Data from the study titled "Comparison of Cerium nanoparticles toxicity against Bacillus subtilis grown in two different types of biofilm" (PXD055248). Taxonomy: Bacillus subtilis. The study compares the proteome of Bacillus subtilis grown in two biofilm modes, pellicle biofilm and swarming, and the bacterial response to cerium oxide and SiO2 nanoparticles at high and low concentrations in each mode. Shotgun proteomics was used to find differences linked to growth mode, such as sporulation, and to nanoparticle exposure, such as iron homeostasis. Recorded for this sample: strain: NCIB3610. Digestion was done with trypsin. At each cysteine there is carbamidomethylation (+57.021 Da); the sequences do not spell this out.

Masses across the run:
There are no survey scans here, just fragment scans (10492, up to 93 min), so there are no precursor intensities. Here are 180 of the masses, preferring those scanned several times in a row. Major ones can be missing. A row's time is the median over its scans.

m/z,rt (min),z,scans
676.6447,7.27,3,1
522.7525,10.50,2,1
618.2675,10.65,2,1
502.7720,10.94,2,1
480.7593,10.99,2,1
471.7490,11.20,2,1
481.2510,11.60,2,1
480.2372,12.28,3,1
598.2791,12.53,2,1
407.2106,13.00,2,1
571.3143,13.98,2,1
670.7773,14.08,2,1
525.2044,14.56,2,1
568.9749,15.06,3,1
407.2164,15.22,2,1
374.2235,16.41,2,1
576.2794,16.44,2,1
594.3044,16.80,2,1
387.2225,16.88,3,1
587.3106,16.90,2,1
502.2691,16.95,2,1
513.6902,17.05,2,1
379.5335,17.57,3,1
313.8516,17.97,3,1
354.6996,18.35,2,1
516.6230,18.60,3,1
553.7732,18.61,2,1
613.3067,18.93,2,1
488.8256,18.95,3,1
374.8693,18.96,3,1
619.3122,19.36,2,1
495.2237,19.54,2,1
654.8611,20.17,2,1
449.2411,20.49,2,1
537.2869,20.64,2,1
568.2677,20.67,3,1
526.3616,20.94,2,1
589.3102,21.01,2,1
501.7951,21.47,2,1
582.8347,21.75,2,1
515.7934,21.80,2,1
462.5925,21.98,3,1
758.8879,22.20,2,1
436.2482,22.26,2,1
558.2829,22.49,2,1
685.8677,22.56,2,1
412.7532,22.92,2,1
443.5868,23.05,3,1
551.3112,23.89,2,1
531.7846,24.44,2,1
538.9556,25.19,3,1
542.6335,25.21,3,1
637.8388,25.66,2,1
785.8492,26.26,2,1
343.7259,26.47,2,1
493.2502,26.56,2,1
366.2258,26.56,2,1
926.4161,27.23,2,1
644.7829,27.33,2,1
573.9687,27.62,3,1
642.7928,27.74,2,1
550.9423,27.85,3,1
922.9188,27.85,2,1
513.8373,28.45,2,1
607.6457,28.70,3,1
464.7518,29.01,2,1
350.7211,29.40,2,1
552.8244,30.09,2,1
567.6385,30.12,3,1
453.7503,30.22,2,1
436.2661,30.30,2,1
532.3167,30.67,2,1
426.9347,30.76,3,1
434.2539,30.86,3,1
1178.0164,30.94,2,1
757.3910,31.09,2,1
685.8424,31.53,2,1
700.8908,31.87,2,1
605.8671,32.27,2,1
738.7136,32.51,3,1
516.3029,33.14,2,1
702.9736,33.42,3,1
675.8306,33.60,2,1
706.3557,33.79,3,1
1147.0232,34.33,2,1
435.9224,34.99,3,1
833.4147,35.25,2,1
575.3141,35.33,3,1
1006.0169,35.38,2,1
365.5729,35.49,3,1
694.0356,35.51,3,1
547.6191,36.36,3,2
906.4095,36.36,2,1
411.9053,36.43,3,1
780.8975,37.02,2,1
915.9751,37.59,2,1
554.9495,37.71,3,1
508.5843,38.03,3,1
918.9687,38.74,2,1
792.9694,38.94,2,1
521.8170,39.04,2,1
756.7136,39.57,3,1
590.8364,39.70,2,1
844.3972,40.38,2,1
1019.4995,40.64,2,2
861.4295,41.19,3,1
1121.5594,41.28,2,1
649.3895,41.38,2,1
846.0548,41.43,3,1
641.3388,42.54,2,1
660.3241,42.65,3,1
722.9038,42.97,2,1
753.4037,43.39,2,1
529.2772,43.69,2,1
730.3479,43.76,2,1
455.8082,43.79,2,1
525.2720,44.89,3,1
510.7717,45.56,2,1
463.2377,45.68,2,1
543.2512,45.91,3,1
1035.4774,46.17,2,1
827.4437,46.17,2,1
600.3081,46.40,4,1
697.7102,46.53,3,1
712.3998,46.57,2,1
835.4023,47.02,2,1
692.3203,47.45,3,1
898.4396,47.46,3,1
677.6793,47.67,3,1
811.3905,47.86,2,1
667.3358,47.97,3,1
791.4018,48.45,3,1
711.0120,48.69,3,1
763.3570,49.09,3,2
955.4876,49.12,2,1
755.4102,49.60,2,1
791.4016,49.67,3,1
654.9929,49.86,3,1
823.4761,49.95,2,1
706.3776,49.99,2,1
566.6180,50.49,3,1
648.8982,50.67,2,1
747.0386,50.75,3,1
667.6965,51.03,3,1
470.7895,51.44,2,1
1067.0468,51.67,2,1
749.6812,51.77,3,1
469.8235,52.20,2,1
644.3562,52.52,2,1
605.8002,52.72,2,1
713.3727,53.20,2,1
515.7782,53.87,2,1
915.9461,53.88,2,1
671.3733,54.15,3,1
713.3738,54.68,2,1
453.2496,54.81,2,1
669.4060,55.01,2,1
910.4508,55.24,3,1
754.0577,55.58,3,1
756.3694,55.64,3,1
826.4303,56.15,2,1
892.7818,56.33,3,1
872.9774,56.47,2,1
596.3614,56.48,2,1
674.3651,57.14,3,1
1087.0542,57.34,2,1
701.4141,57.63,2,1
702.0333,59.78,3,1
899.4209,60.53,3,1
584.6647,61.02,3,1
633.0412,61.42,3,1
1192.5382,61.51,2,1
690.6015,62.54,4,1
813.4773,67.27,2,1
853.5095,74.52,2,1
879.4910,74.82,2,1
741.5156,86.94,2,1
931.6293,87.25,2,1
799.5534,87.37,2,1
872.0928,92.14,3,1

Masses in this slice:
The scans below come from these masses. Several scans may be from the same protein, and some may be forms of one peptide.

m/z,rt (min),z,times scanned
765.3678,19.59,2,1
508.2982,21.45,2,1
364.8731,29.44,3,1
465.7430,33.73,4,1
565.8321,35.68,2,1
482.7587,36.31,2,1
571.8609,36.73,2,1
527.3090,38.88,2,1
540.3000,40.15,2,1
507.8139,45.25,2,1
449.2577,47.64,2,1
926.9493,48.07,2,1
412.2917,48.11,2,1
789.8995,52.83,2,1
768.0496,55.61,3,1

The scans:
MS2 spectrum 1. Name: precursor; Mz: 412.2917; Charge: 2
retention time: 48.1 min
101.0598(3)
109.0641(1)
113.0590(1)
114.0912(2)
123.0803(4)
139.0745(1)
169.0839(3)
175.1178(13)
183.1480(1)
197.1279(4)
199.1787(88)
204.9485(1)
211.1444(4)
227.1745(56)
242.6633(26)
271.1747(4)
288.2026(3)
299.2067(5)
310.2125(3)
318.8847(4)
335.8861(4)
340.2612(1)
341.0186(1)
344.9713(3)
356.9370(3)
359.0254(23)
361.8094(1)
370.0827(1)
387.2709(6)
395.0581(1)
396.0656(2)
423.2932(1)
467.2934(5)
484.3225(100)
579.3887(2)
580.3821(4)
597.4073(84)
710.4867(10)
Fragment ions:
- 484.3225: y4
- 199.1787: a2
- 597.4073: y5
- 227.1745: b2
- 242.6633: y4 2+
- 175.1178: y1
- 710.4867: y6
- 387.2709: y3
- 299.2067: y5 2+
- 467.2934: y4-NH3
- 580.3821: y5-NH3
- 271.1747: y2-NH3
- 211.1444: internal LP
- 197.1279: internal PV
- 288.2026: y2
- 310.2125: internal LPV
- 423.2932: internal ILPV
- 183.1480: internal LP-CO
- 340.2612: b3
Plausible peptides:
1. LILPVLR (almost certain, 99%)
Protein: Putative rRNA methyltransferase YqxC (yqxC, P19672)

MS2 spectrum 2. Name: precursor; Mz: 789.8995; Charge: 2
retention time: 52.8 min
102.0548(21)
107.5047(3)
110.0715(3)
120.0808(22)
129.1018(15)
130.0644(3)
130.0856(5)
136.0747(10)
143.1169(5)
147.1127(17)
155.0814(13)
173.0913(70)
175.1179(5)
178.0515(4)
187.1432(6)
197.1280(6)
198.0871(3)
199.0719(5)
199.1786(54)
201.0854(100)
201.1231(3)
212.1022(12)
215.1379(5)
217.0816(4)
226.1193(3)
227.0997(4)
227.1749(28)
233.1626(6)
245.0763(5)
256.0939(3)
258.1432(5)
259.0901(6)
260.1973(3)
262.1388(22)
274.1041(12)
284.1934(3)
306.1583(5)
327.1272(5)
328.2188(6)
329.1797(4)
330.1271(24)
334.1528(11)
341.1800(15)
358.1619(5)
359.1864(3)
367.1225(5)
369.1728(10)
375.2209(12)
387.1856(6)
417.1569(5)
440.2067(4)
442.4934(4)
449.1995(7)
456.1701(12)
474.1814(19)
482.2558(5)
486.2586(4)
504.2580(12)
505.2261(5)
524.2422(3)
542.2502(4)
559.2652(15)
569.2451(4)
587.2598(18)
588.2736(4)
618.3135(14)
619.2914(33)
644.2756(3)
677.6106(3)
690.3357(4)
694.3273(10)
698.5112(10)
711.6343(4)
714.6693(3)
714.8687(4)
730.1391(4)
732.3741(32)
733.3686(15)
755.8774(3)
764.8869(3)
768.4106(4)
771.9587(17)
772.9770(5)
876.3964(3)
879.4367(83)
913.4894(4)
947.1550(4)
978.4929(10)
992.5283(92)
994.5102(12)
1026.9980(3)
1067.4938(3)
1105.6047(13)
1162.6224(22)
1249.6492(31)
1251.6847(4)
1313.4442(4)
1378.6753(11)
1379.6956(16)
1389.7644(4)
Fragment ions:
- 201.0854: b2
- 992.5283: y8
- 879.4367: y7
- 173.0913: a2
- 199.1786: internal II-CO
- 619.2914: y5
- 732.3741: y6
- 1249.6492: y11
- 227.1749: internal II
- 330.1271: b3
- 120.0808: Imm-F
- 1162.6224: y10
- 262.1388: y2
- 102.0548: Imm-E
- 474.1814: b5
- 587.2598: b6
- 147.1127: y1
- 129.1018: y1-H2O
- 559.2652: a6
- 1105.6047: y9
- 456.1701: b5-H2O
- 504.2580: y4
- 375.2209: y3
- 1378.6753: y12
- 387.1856: internal ESGI
- 259.0901: internal EE
- 258.1432: internal SGI
- 505.2261: internal FIDE
- 130.0856: y1-NH3
- 199.0719: internal ES-H2O
- 417.1569: b4
- 245.0763: internal DE
- 569.2451: b6-H2O
- 217.0816: internal ES
- 486.2586: y4-H2O
- 284.1934: internal GII
Plausible peptides:
1. AEESGIIFIDEIDK (almost certain, 99%)
Protein: ATP-dependent protease ATPase subunit ClpY (clpY, P39778)

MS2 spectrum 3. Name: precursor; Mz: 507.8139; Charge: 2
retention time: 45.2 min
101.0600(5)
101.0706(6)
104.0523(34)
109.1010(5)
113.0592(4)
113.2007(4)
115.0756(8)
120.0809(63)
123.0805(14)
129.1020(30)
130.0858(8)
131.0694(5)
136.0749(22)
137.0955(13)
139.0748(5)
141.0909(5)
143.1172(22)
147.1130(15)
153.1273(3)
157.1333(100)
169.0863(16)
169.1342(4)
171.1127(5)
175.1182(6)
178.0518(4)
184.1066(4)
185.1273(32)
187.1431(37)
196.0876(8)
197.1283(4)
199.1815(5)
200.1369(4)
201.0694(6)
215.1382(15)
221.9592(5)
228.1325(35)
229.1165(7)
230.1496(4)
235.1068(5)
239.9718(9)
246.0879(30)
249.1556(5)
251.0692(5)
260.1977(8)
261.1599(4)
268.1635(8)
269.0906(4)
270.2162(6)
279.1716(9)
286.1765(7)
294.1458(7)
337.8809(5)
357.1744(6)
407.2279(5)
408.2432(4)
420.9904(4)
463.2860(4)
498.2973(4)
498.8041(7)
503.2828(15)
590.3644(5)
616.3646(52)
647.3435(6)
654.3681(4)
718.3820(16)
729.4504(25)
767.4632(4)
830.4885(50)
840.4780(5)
Fragment ions:
- 157.1333: a2
- 616.3646: y5
- 830.4885: y7
- 185.1273: b2
- 129.1020: y1-H2O
- 729.4504: y6
- 503.2828: y4
- 147.1130: y1
- 130.0858: y1-NH3
- 260.1977: y2
- 268.1635: b3-H2O
- 286.1765: b3
- 498.8041: p-H2O 2+
- 357.1744: internal LNE
- 463.2860: y8-H2O 2+
Plausible peptides:
1. ALTILNELK (almost certain, 99%)
Protein: Putative adenine deaminase YerA (yerA, O34909)

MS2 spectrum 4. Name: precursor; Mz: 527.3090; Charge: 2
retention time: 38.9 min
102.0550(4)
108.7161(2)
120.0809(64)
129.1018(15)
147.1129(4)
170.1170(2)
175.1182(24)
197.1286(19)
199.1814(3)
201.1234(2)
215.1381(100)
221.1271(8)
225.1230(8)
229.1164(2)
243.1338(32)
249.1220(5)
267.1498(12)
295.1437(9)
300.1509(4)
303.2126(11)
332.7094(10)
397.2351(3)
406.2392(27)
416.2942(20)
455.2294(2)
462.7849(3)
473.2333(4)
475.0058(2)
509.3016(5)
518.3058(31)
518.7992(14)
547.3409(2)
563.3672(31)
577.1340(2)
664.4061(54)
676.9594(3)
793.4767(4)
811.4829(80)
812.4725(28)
Fragment ions:
- 215.1381: a2
- 811.4829: y6
- 120.0809: Imm-F
- 664.4061: y5
- 243.1338: b2
- 563.3672: y4
- 518.3058: p-H2O 2+
- 406.2392: y6 2+
- 175.1182: y1
- 416.2942: y3
- 518.7992: p-NH3 2+
- 303.2126: y2
- 332.7094: y5 2+
- 225.1230: b2-H2O
- 221.1271: internal FT-CO
- 249.1220: internal FT
- 102.0550: a1
- 473.2333: b4-H2O
- 793.4767: y6-H2O
- 462.7849: y7 2+
- 397.2351: y6-H2O 2+
Plausible peptides:
1. EIFTFLKR (almost certain, 99%)
Protein: Uncharacterized HTH-type transcriptional regulator YvdT (yvdT, O07001)

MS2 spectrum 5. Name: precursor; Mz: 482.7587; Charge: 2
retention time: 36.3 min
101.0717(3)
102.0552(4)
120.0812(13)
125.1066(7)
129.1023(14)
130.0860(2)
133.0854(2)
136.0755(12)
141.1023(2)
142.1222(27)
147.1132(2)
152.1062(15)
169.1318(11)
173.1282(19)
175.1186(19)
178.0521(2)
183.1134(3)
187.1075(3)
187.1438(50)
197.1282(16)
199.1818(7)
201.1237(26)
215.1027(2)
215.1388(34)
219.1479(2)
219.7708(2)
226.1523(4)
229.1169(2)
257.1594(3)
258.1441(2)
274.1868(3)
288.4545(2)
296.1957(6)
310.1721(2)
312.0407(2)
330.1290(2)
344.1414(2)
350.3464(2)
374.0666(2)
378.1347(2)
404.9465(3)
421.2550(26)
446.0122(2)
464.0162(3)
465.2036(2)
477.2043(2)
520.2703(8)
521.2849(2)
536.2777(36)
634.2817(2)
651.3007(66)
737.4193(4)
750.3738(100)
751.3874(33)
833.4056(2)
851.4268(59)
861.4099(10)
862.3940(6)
Fragment ions:
- 750.3738: y6
- 651.3007: y5
- 851.4268: y7
- 187.1438: a2
- 536.2777: y4
- 215.1388: b2
- 201.1237: internal TV
- 421.2550: y3
- 175.1186: y1
- 173.1282: internal TV-CO
- 197.1282: b2-H2O
- 120.0812: Imm-F
- 296.1957: b3-H2O
- 187.1075: internal VD-CO
- 183.1134: internal TV-H2O
- 257.1594: y2-NH3
- 274.1868: y2
- 833.4056: y7-H2O
- 330.1290: internal VDD
- 215.1027: internal VD
- 634.2817: y5-NH3
Plausible peptides:
1. LTVDDFVR (almost certain, 99%)
Protein: ATP-dependent protease ATPase subunit ClpY (clpY, P39778)

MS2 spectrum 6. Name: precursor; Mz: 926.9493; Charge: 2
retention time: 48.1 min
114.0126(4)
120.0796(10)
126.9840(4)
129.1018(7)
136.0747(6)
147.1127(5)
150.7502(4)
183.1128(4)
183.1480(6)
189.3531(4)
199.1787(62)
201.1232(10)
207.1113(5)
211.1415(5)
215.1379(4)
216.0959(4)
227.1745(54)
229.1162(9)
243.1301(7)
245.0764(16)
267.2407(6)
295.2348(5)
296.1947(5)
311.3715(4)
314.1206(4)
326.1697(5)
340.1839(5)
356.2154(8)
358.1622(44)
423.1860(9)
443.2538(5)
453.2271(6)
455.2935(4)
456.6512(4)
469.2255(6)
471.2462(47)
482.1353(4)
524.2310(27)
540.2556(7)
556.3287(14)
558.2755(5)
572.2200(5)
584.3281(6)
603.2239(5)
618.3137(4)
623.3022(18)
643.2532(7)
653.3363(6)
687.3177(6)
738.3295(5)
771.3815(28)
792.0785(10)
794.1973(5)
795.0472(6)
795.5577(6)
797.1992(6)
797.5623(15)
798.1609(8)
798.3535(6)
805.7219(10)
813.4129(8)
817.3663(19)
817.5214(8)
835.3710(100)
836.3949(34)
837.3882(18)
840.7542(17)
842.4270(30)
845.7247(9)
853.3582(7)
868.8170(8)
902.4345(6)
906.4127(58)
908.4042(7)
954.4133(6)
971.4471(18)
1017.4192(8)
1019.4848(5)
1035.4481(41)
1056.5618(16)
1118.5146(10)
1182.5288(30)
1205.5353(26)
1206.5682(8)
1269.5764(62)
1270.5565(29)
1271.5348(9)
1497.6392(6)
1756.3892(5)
Fragment ions:
- 835.3710: y7
- 199.1787: a2
- 1269.5764: y11
- 906.4127: y8
- 227.1745: b2
- 471.2462: b4
- 1035.4481: y9
- 1182.5288: y10
- 771.3815: y7-CH4SO
- 524.2310: y4
- 817.3663: y7-H2O
- 623.3022: y5
- 245.0764: internal ED
- 556.3287: a5
- 120.0796: Imm-F
- 201.1232: internal LS
- 423.1860: y3
- 229.1162: internal DL
- 356.2154: b3
- 243.1301: internal LE
- 129.1018: y1-H2O
- 653.3363: b6-H2O
- 453.2271: b4-H2O
- 584.3281: b5
- 1497.6392: y13
- 147.1127: y1
- 738.3295: y6
- 183.1128: internal LS-H2O
- 215.1379: internal LE-CO
Plausible peptides:
1. LLEDLSFEAPDVTM[Oxidation]EK (almost certain, 99%)
Protein: ATP-dependent protease ATPase subunit ClpY (clpY, P39778)

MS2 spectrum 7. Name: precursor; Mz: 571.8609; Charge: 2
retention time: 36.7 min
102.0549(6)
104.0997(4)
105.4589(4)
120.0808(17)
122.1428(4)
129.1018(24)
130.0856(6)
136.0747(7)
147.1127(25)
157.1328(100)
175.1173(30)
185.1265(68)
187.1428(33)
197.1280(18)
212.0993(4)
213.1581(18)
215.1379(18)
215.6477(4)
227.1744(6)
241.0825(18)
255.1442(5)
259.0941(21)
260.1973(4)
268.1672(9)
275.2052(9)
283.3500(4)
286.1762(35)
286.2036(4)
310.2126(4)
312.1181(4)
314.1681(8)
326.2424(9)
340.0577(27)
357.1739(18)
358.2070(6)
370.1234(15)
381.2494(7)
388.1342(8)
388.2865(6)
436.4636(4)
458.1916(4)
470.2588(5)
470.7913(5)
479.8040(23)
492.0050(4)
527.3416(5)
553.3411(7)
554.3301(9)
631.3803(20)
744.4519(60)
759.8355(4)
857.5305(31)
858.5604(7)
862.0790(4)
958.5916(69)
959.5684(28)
Relative to scan 3, the neutral mass is about 128.09 Da heavier. Recurring here: that scan's b2, b3 and y1. Moved by the same mass: that scan's y2 to 388.2865 (y3 here), y4 to 631.3803 (y5 here), y5 to 744.4519 (y6 here), y6 to 857.5305 (y7 here), y7 to 958.5916 (y8 here).
Fragment ions:
- 157.1328: a2
- 958.5916: y8
- 185.1265: b2
- 744.4519: y6
- 286.1762: b3
- 187.1428: internal LT-CO
- 857.5305: y7
- 147.1127: y1
- 129.1018: y1-H2O
- 479.8040: y8 2+
- 631.3803: y5
- 197.1280: internal LT-H2O
- 215.1379: internal LT
- 357.1739: internal LNE
- 275.2052: y2
- 268.1672: b3-H2O
- 381.2494: b4-H2O
- 130.0856: y1-NH3
- 227.1744: internal IL
- 102.0549: Imm-E
- 388.2865: y3
- 470.2588: internal ILNE
- 470.7913: y8-H2O 2+
- 527.3416: y9-H2O 2+
Plausible peptides:
1. ALTILNELKK (almost certain, 99%)
Protein: Putative adenine deaminase YerA (yerA, O34909)

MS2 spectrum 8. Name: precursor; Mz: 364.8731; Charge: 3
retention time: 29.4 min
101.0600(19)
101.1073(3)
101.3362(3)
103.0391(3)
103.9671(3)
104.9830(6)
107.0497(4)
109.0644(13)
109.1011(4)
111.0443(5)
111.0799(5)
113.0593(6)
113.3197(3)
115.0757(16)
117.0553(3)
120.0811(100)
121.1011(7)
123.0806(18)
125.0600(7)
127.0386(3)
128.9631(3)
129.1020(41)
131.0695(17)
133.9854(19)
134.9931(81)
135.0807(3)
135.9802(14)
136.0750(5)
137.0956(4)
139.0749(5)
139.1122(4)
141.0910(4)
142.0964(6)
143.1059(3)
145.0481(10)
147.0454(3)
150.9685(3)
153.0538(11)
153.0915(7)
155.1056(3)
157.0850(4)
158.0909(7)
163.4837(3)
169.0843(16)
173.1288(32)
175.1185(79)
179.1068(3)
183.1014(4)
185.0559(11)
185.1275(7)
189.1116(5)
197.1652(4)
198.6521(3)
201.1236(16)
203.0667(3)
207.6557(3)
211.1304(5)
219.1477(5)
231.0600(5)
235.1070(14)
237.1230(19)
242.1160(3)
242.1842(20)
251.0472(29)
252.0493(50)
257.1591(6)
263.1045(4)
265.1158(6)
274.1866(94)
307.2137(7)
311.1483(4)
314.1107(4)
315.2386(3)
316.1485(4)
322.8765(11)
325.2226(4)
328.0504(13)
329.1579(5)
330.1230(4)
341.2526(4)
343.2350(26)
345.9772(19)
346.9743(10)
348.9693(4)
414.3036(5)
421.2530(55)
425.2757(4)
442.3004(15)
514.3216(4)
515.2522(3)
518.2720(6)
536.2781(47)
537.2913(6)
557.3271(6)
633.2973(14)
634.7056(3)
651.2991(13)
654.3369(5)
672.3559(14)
Compared with scan 5, the neutral mass is about 128.09 Da heavier. The peaks in common include scan 5's y1, y2, y3, y4 and y5. Moved by the same mass: that scan's b2 to 343.2350 (b3 here).
Fragment ions:
- 120.0811: Imm-F
- 274.1866: y2
- 175.1185: y1
- 421.2530: y3
- 536.2781: y4
- 173.1288: internal TV-CO
- 343.2350: b3
- 242.1842: b2
- 201.1236: internal TV
- 442.3004: b4
- 633.2973: y5-H2O
- 672.3559: b6
- 651.2991: y5
- 158.0909: y1-NH3
- 557.3271: b5
- 257.1591: y2-NH3
- 518.2720: y4-H2O
- 654.3369: b6-H2O
- 414.3036: a4
- 231.0600: internal DD
- 211.1304: y3 2+
- 425.2757: b4-NH3
- 316.1485: internal TVD
- 325.2226: b3-H2O
- 315.2386: a3
- 203.0667: internal DD-CO
- 101.1073: a1
Plausible peptides:
1. KLTVDDFVR (almost certain, 99%)
Protein: ATP-dependent protease ATPase subunit ClpY (clpY, P39778)

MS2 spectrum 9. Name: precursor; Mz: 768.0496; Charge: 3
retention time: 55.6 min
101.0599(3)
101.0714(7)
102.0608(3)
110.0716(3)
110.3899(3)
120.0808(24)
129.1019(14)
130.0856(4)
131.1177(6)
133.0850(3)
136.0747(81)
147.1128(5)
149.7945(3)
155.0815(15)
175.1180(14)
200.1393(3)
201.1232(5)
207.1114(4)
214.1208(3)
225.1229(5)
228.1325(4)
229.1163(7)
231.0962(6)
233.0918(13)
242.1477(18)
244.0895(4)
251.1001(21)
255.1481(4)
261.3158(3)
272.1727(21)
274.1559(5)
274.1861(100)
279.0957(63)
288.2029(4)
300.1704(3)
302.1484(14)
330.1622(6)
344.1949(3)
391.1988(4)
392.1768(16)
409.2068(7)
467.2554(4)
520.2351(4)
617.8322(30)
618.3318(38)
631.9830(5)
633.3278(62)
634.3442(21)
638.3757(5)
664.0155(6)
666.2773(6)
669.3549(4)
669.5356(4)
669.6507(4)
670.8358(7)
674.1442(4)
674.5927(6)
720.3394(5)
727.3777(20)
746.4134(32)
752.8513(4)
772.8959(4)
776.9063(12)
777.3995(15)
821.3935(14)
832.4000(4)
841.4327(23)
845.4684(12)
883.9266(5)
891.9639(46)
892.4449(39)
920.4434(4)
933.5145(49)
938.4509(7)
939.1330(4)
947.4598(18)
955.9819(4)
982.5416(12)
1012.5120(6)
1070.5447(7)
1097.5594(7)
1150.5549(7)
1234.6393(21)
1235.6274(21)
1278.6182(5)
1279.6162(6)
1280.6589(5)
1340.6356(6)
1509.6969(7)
Fragment ions:
- 274.1861: y2
- 136.0747: Imm-Y
- 279.0957: b2
- 633.3278: y5
- 891.9639: y15 2+
- 746.4134: y6
- 120.0808: Imm-F
- 841.4327: y14 2+
- 251.1001: a2
- 727.3777: y12 2+
- 947.4598: y16-NH3 2+
- 242.1477: internal LQ
- 392.1768: b3
- 175.1180: y1
- 982.5416: y8
- 776.9063: y13 2+
- 845.4684: y7
- 670.8358: y11 2+
- 101.0714: Imm-Q
- 1097.5594: y9
- 229.1163: internal DL
- 231.0962: internal TE
- 330.1622: internal TEV
- 1012.5120: y17 2+
- 1340.6356: y11
- 883.9266: b15 2+
- 201.1232: internal DL-CO
- 720.3394: b12-H2O 2+
- 244.0895: internal NE
- 955.9819: y16 2+
- 228.1325: internal LN
- 520.2351: b4
- 110.0716: Imm-H
- 200.1393: internal LN-CO
Plausible peptides:
1. YDLQTEVLNEDHVLPFDVR (almost certain, 99%)
Protein: Putative adenine deaminase YerA (yerA, O34909)

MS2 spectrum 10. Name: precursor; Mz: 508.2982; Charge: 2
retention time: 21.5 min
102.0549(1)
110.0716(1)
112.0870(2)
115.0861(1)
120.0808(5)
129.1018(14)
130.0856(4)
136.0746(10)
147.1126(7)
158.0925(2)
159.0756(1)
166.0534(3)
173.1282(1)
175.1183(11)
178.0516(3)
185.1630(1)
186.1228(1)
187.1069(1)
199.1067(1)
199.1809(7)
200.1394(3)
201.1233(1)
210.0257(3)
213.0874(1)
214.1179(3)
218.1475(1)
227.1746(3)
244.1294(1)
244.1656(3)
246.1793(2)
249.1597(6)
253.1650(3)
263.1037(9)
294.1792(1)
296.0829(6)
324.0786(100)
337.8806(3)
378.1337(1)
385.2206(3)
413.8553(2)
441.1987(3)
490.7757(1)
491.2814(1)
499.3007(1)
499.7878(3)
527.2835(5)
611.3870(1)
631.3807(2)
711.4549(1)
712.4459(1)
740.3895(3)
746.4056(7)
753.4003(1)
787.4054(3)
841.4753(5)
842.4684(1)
Fragment ions:
- 175.1183: y1
- 746.4056: y6
- 841.4753: b7
- 253.1650: b2-NH3
- 385.2206: b3
- 499.7878: p-NH3 2+
- 112.0870: Imm-R-NH3
- 631.3807: y5
- 158.0925: y1-NH3
- 611.3870: b5
- 102.0549: Imm-E
- 712.4459: b6
- 499.3007: p-H2O 2+
Plausible peptides:
1. LRDLLTER (highly likely, 90%)
Protein: Putative adenine deaminase YerA (yerA, O34909)

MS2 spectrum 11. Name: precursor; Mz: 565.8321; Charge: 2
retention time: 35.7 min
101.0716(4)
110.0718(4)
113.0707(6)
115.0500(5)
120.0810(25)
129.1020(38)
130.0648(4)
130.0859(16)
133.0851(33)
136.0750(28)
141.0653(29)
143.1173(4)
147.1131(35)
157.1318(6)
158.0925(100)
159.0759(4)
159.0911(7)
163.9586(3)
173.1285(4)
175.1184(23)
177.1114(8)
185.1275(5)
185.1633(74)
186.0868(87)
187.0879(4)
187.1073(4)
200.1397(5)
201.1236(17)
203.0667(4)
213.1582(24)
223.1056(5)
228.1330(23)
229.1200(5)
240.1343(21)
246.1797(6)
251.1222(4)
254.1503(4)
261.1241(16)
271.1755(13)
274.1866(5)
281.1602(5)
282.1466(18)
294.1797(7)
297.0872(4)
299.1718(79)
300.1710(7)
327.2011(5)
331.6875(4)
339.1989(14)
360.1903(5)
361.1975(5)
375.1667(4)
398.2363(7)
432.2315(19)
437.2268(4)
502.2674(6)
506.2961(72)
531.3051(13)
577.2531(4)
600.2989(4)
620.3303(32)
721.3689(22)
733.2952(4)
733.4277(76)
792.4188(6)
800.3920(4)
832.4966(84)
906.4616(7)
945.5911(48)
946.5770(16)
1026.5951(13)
Fragment ions:
- 158.0925: a2
- 186.0868: b2
- 832.4966: y7
- 299.1718: b3
- 733.4277: y6
- 185.1633: internal LV-CO
- 506.2961: y4
- 945.5911: y8
- 129.1020: y1-H2O
- 147.1131: y1
- 620.3303: y5
- 136.0750: Imm-Y
- 213.1582: internal LV
- 228.1330: internal LN
- 282.1466: b3-NH3
- 261.1241: internal PY
- 130.0859: y1-NH3
- 271.1755: a3
- 398.2363: b4
- 157.1318: internal AL-CO
- 246.1797: y2
- 200.1397: internal LN-CO
- 185.1275: internal AL
- 360.1903: internal PYV
- 281.1602: b3-H2O
- 327.2011: internal VLN
- 375.1667: internal NPY
- 187.0879: b2 M+1
Plausible peptides:
1. NALVLNPYVK (almost certain, 99%)
Protein: Putative adenine deaminase YerA (yerA, O34909)

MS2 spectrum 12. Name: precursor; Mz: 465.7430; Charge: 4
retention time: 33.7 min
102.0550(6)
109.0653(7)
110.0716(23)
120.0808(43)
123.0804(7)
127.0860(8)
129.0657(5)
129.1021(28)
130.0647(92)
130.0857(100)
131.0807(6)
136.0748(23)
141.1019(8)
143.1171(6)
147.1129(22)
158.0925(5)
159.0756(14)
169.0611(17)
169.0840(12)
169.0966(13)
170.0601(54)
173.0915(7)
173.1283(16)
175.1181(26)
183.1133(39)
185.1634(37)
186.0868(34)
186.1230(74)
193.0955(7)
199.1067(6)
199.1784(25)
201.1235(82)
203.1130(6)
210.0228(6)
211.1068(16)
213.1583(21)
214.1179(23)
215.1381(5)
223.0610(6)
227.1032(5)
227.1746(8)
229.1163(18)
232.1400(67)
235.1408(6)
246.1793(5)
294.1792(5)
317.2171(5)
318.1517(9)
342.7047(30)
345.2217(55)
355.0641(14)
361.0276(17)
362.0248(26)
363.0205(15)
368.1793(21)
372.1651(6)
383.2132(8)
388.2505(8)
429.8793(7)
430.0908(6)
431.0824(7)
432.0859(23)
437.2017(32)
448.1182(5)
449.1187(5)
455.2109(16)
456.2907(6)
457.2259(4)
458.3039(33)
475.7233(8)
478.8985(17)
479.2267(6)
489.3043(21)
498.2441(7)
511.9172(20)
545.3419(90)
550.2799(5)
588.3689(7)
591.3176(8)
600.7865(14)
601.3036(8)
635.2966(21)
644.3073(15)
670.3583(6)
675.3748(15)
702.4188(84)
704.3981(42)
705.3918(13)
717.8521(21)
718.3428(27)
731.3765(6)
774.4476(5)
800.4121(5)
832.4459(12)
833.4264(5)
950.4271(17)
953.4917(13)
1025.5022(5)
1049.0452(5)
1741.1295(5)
Fragment ions:
- 186.1230: a2
- 120.0808: Imm-F
- 175.1181: y1
- 214.1179: b2
- 110.0716: Imm-H
- 635.2966: y5
- 717.8521: y12 2+
- 511.9172: y13 3+
- 950.4271: y8
- 478.8985: y12 3+
- 644.3073: y11 2+
- 600.7865: y10 2+
- 318.1517: y5 2+
- 475.7233: y8 2+
- 383.2132: y3
- 429.8793: y11 3+
- 498.2441: y4
- 158.0925: y1-NH3
Plausible peptides:
1. NVLVFSHLSIDHDAHR (almost certain, 99%)
Protein: Transcriptional regulatory protein ResD (resD, P35163)

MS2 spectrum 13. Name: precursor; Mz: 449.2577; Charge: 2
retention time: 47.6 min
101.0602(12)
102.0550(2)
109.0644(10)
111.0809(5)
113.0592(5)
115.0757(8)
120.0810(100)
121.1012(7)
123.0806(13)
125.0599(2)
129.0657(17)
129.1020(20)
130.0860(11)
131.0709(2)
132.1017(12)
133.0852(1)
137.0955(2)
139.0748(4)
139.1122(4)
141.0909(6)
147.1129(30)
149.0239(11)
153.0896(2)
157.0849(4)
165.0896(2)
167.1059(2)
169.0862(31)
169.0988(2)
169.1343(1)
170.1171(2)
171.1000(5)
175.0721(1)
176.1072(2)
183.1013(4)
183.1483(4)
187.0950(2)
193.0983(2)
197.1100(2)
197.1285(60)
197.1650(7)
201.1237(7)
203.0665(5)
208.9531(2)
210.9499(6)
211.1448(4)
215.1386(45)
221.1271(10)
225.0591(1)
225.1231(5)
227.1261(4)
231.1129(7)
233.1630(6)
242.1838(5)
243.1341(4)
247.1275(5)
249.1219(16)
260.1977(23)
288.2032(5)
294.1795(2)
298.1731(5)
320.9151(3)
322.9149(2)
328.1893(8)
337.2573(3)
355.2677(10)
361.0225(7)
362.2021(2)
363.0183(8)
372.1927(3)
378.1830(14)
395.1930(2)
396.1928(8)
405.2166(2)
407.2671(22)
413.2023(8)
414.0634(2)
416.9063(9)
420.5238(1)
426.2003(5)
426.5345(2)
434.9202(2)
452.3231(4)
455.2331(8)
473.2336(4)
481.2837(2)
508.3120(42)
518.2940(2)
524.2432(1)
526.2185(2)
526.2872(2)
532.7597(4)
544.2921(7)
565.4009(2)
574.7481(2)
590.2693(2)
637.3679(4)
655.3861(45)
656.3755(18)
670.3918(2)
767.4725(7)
Compared with scan 4, this peptide measures about 156.10 Da lighter. Shared peaks include that scan's b2. Shifted by that mass: scan 4's y2 to 147.1129 (y1 here), y3 to 260.1977 (y2 here), y4 to 407.2671 (y3 here), y5 to 508.3120 (y4 here), y6 to 655.3861 (y5 here).
Fragment ions:
- 120.0810: Imm-F
- 215.1386: a2
- 655.3861: y5
- 508.3120: y4
- 147.1129: y1
- 260.1977: y2
- 407.2671: y3
- 129.1020: y1-H2O
- 249.1219: internal FT
- 378.1830: internal FTF-H2O
- 130.0860: y1-NH3
- 221.1271: internal FT-CO
- 396.1928: internal FTF
- 328.1893: y5 2+
- 231.1129: internal FT-H2O
- 225.1231: b2-H2O
- 473.2336: b4-H2O
- 637.3679: y5-H2O
- 243.1341: b2
- 372.1927: b3-H2O
- 102.0550: a1
- 362.2021: a3
Plausible peptides:
1. EIFTFLK (almost certain, 98%)
Protein: Uncharacterized HTH-type transcriptional regulator YvdT (yvdT, O07001)

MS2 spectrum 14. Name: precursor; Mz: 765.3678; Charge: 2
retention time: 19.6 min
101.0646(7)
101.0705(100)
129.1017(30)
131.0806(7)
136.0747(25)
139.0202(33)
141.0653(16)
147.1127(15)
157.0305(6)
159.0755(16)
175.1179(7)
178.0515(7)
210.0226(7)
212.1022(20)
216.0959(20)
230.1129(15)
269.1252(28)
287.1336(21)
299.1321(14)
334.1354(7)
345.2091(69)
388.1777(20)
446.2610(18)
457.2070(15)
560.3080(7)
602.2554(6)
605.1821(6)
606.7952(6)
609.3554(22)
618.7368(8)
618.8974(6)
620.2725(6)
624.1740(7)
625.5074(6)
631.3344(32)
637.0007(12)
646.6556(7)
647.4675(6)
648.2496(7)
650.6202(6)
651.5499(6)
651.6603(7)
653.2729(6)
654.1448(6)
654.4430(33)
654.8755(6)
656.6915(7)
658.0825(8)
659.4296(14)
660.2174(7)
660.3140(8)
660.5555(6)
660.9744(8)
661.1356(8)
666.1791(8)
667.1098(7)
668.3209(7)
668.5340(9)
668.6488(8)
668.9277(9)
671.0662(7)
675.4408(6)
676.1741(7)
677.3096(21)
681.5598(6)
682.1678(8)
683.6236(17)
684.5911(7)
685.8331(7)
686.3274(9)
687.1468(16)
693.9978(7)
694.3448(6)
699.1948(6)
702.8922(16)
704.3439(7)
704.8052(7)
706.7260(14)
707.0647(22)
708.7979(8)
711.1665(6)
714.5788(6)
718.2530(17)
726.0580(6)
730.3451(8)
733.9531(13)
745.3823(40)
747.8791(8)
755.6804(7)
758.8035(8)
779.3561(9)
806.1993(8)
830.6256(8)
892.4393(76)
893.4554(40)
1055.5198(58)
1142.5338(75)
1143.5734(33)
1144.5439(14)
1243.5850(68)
Fragment ions:
- 101.0705: Imm-Q
- 892.4393: y8
- 1142.5338: y10
- 345.2091: y3
- 1243.5850: y11
- 1055.5198: y9
- 745.3823: y7
- 631.3344: y6
- 129.1017: y1-H2O
- 269.1252: b3-H2O
- 136.0747: Imm-Y
- 677.3096: y12-H2O 2+
- 287.1336: b3
- 388.1777: b4
- 446.2610: y4
- 159.0755: b2
- 141.0653: b2-H2O
- 147.1127: y1
- 457.2070: b5-H2O
- 686.3274: y12 2+
- 560.3080: y5
- 131.0806: a2
- 620.2725: b6-H2O
Plausible peptides:
1. ASQTSYFNANTPTK (almost certain, 99%)
Protein: Transcriptional regulatory protein ResD (resD, P35163)

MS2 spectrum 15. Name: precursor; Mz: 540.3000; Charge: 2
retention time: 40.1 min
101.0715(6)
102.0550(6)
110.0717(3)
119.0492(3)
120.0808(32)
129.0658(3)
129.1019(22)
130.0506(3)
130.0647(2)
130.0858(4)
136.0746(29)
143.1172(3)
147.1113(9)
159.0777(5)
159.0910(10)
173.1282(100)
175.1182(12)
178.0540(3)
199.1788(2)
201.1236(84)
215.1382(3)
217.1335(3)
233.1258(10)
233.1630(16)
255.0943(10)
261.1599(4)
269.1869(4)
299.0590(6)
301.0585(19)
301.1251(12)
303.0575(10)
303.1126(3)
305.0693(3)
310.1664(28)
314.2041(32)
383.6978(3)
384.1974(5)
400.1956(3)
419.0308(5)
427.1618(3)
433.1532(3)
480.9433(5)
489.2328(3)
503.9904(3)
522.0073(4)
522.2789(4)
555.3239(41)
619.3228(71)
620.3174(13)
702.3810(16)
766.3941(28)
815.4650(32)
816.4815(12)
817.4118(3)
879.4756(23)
Fragment ions:
- 173.1282: a2
- 201.1236: b2
- 619.3228: y5
- 555.3239: y5-CH4SO
- 120.0808: Imm-F
- 314.2041: b3
- 310.1664: y5 2+
- 766.3941: y6
- 879.4756: y7
- 233.1630: internal LF-CO
- 175.1182: y1
- 261.1599: internal LF
- 522.2789: y4
- 383.6978: y6 2+
Plausible peptides:
1. TVLFPSIM[Oxidation]R (almost certain, 98%)
Protein: Putative adenine deaminase YerA (yerA, O34909)

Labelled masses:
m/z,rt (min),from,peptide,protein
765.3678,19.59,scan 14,ASQTSYFNANTPTK,resD
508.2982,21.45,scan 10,LRDLLTER,yerA
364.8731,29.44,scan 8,KLTVDDFVR,clpY
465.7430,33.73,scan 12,NVLVFSHLSIDHDAHR,resD
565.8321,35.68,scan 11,NALVLNPYVK,yerA
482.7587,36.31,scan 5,LTVDDFVR,clpY
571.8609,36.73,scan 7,ALTILNELKK,yerA
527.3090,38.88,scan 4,EIFTFLKR,yvdT
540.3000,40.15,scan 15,TVLFPSIM[Oxidation]R,yerA
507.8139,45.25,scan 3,ALTILNELK,yerA
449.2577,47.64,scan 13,EIFTFLK,yvdT
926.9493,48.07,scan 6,LLEDLSFEAPDVTM[Oxidation]EK,clpY
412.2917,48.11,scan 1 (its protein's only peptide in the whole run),LILPVLR,yqxC (rests on one peptide)
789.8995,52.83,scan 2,AEESGIIFIDEIDK,clpY
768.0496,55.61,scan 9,YDLQTEVLNEDHVLPFDVR,yerA

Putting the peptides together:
- Scans 2, 5, 6 and 8: 4 peptides of ATP-dependent protease ATPase subunit ClpY (clpY, P39778). These scans cover residues 270-283, 358-366 and 426-441 of its 467 residues.
- Scans 3, 7, 9, 10, 11 and 15: 6 peptides of Putative adenine deaminase YerA (yerA, O34909). These scans cover residues 32-41, 127-136, 147-165, 529-536 and 572-580 of its 580 residues.
- Scans 4 and 13: 2 peptides of Uncharacterized HTH-type transcriptional regulator YvdT (yvdT, O07001). These scans cover residues 182-189 of its 194 residues.
- Scans 12 and 14: 2 peptides of Transcriptional regulatory protein ResD (resD, P35163). These scans cover residues 124-153 of its 240 residues.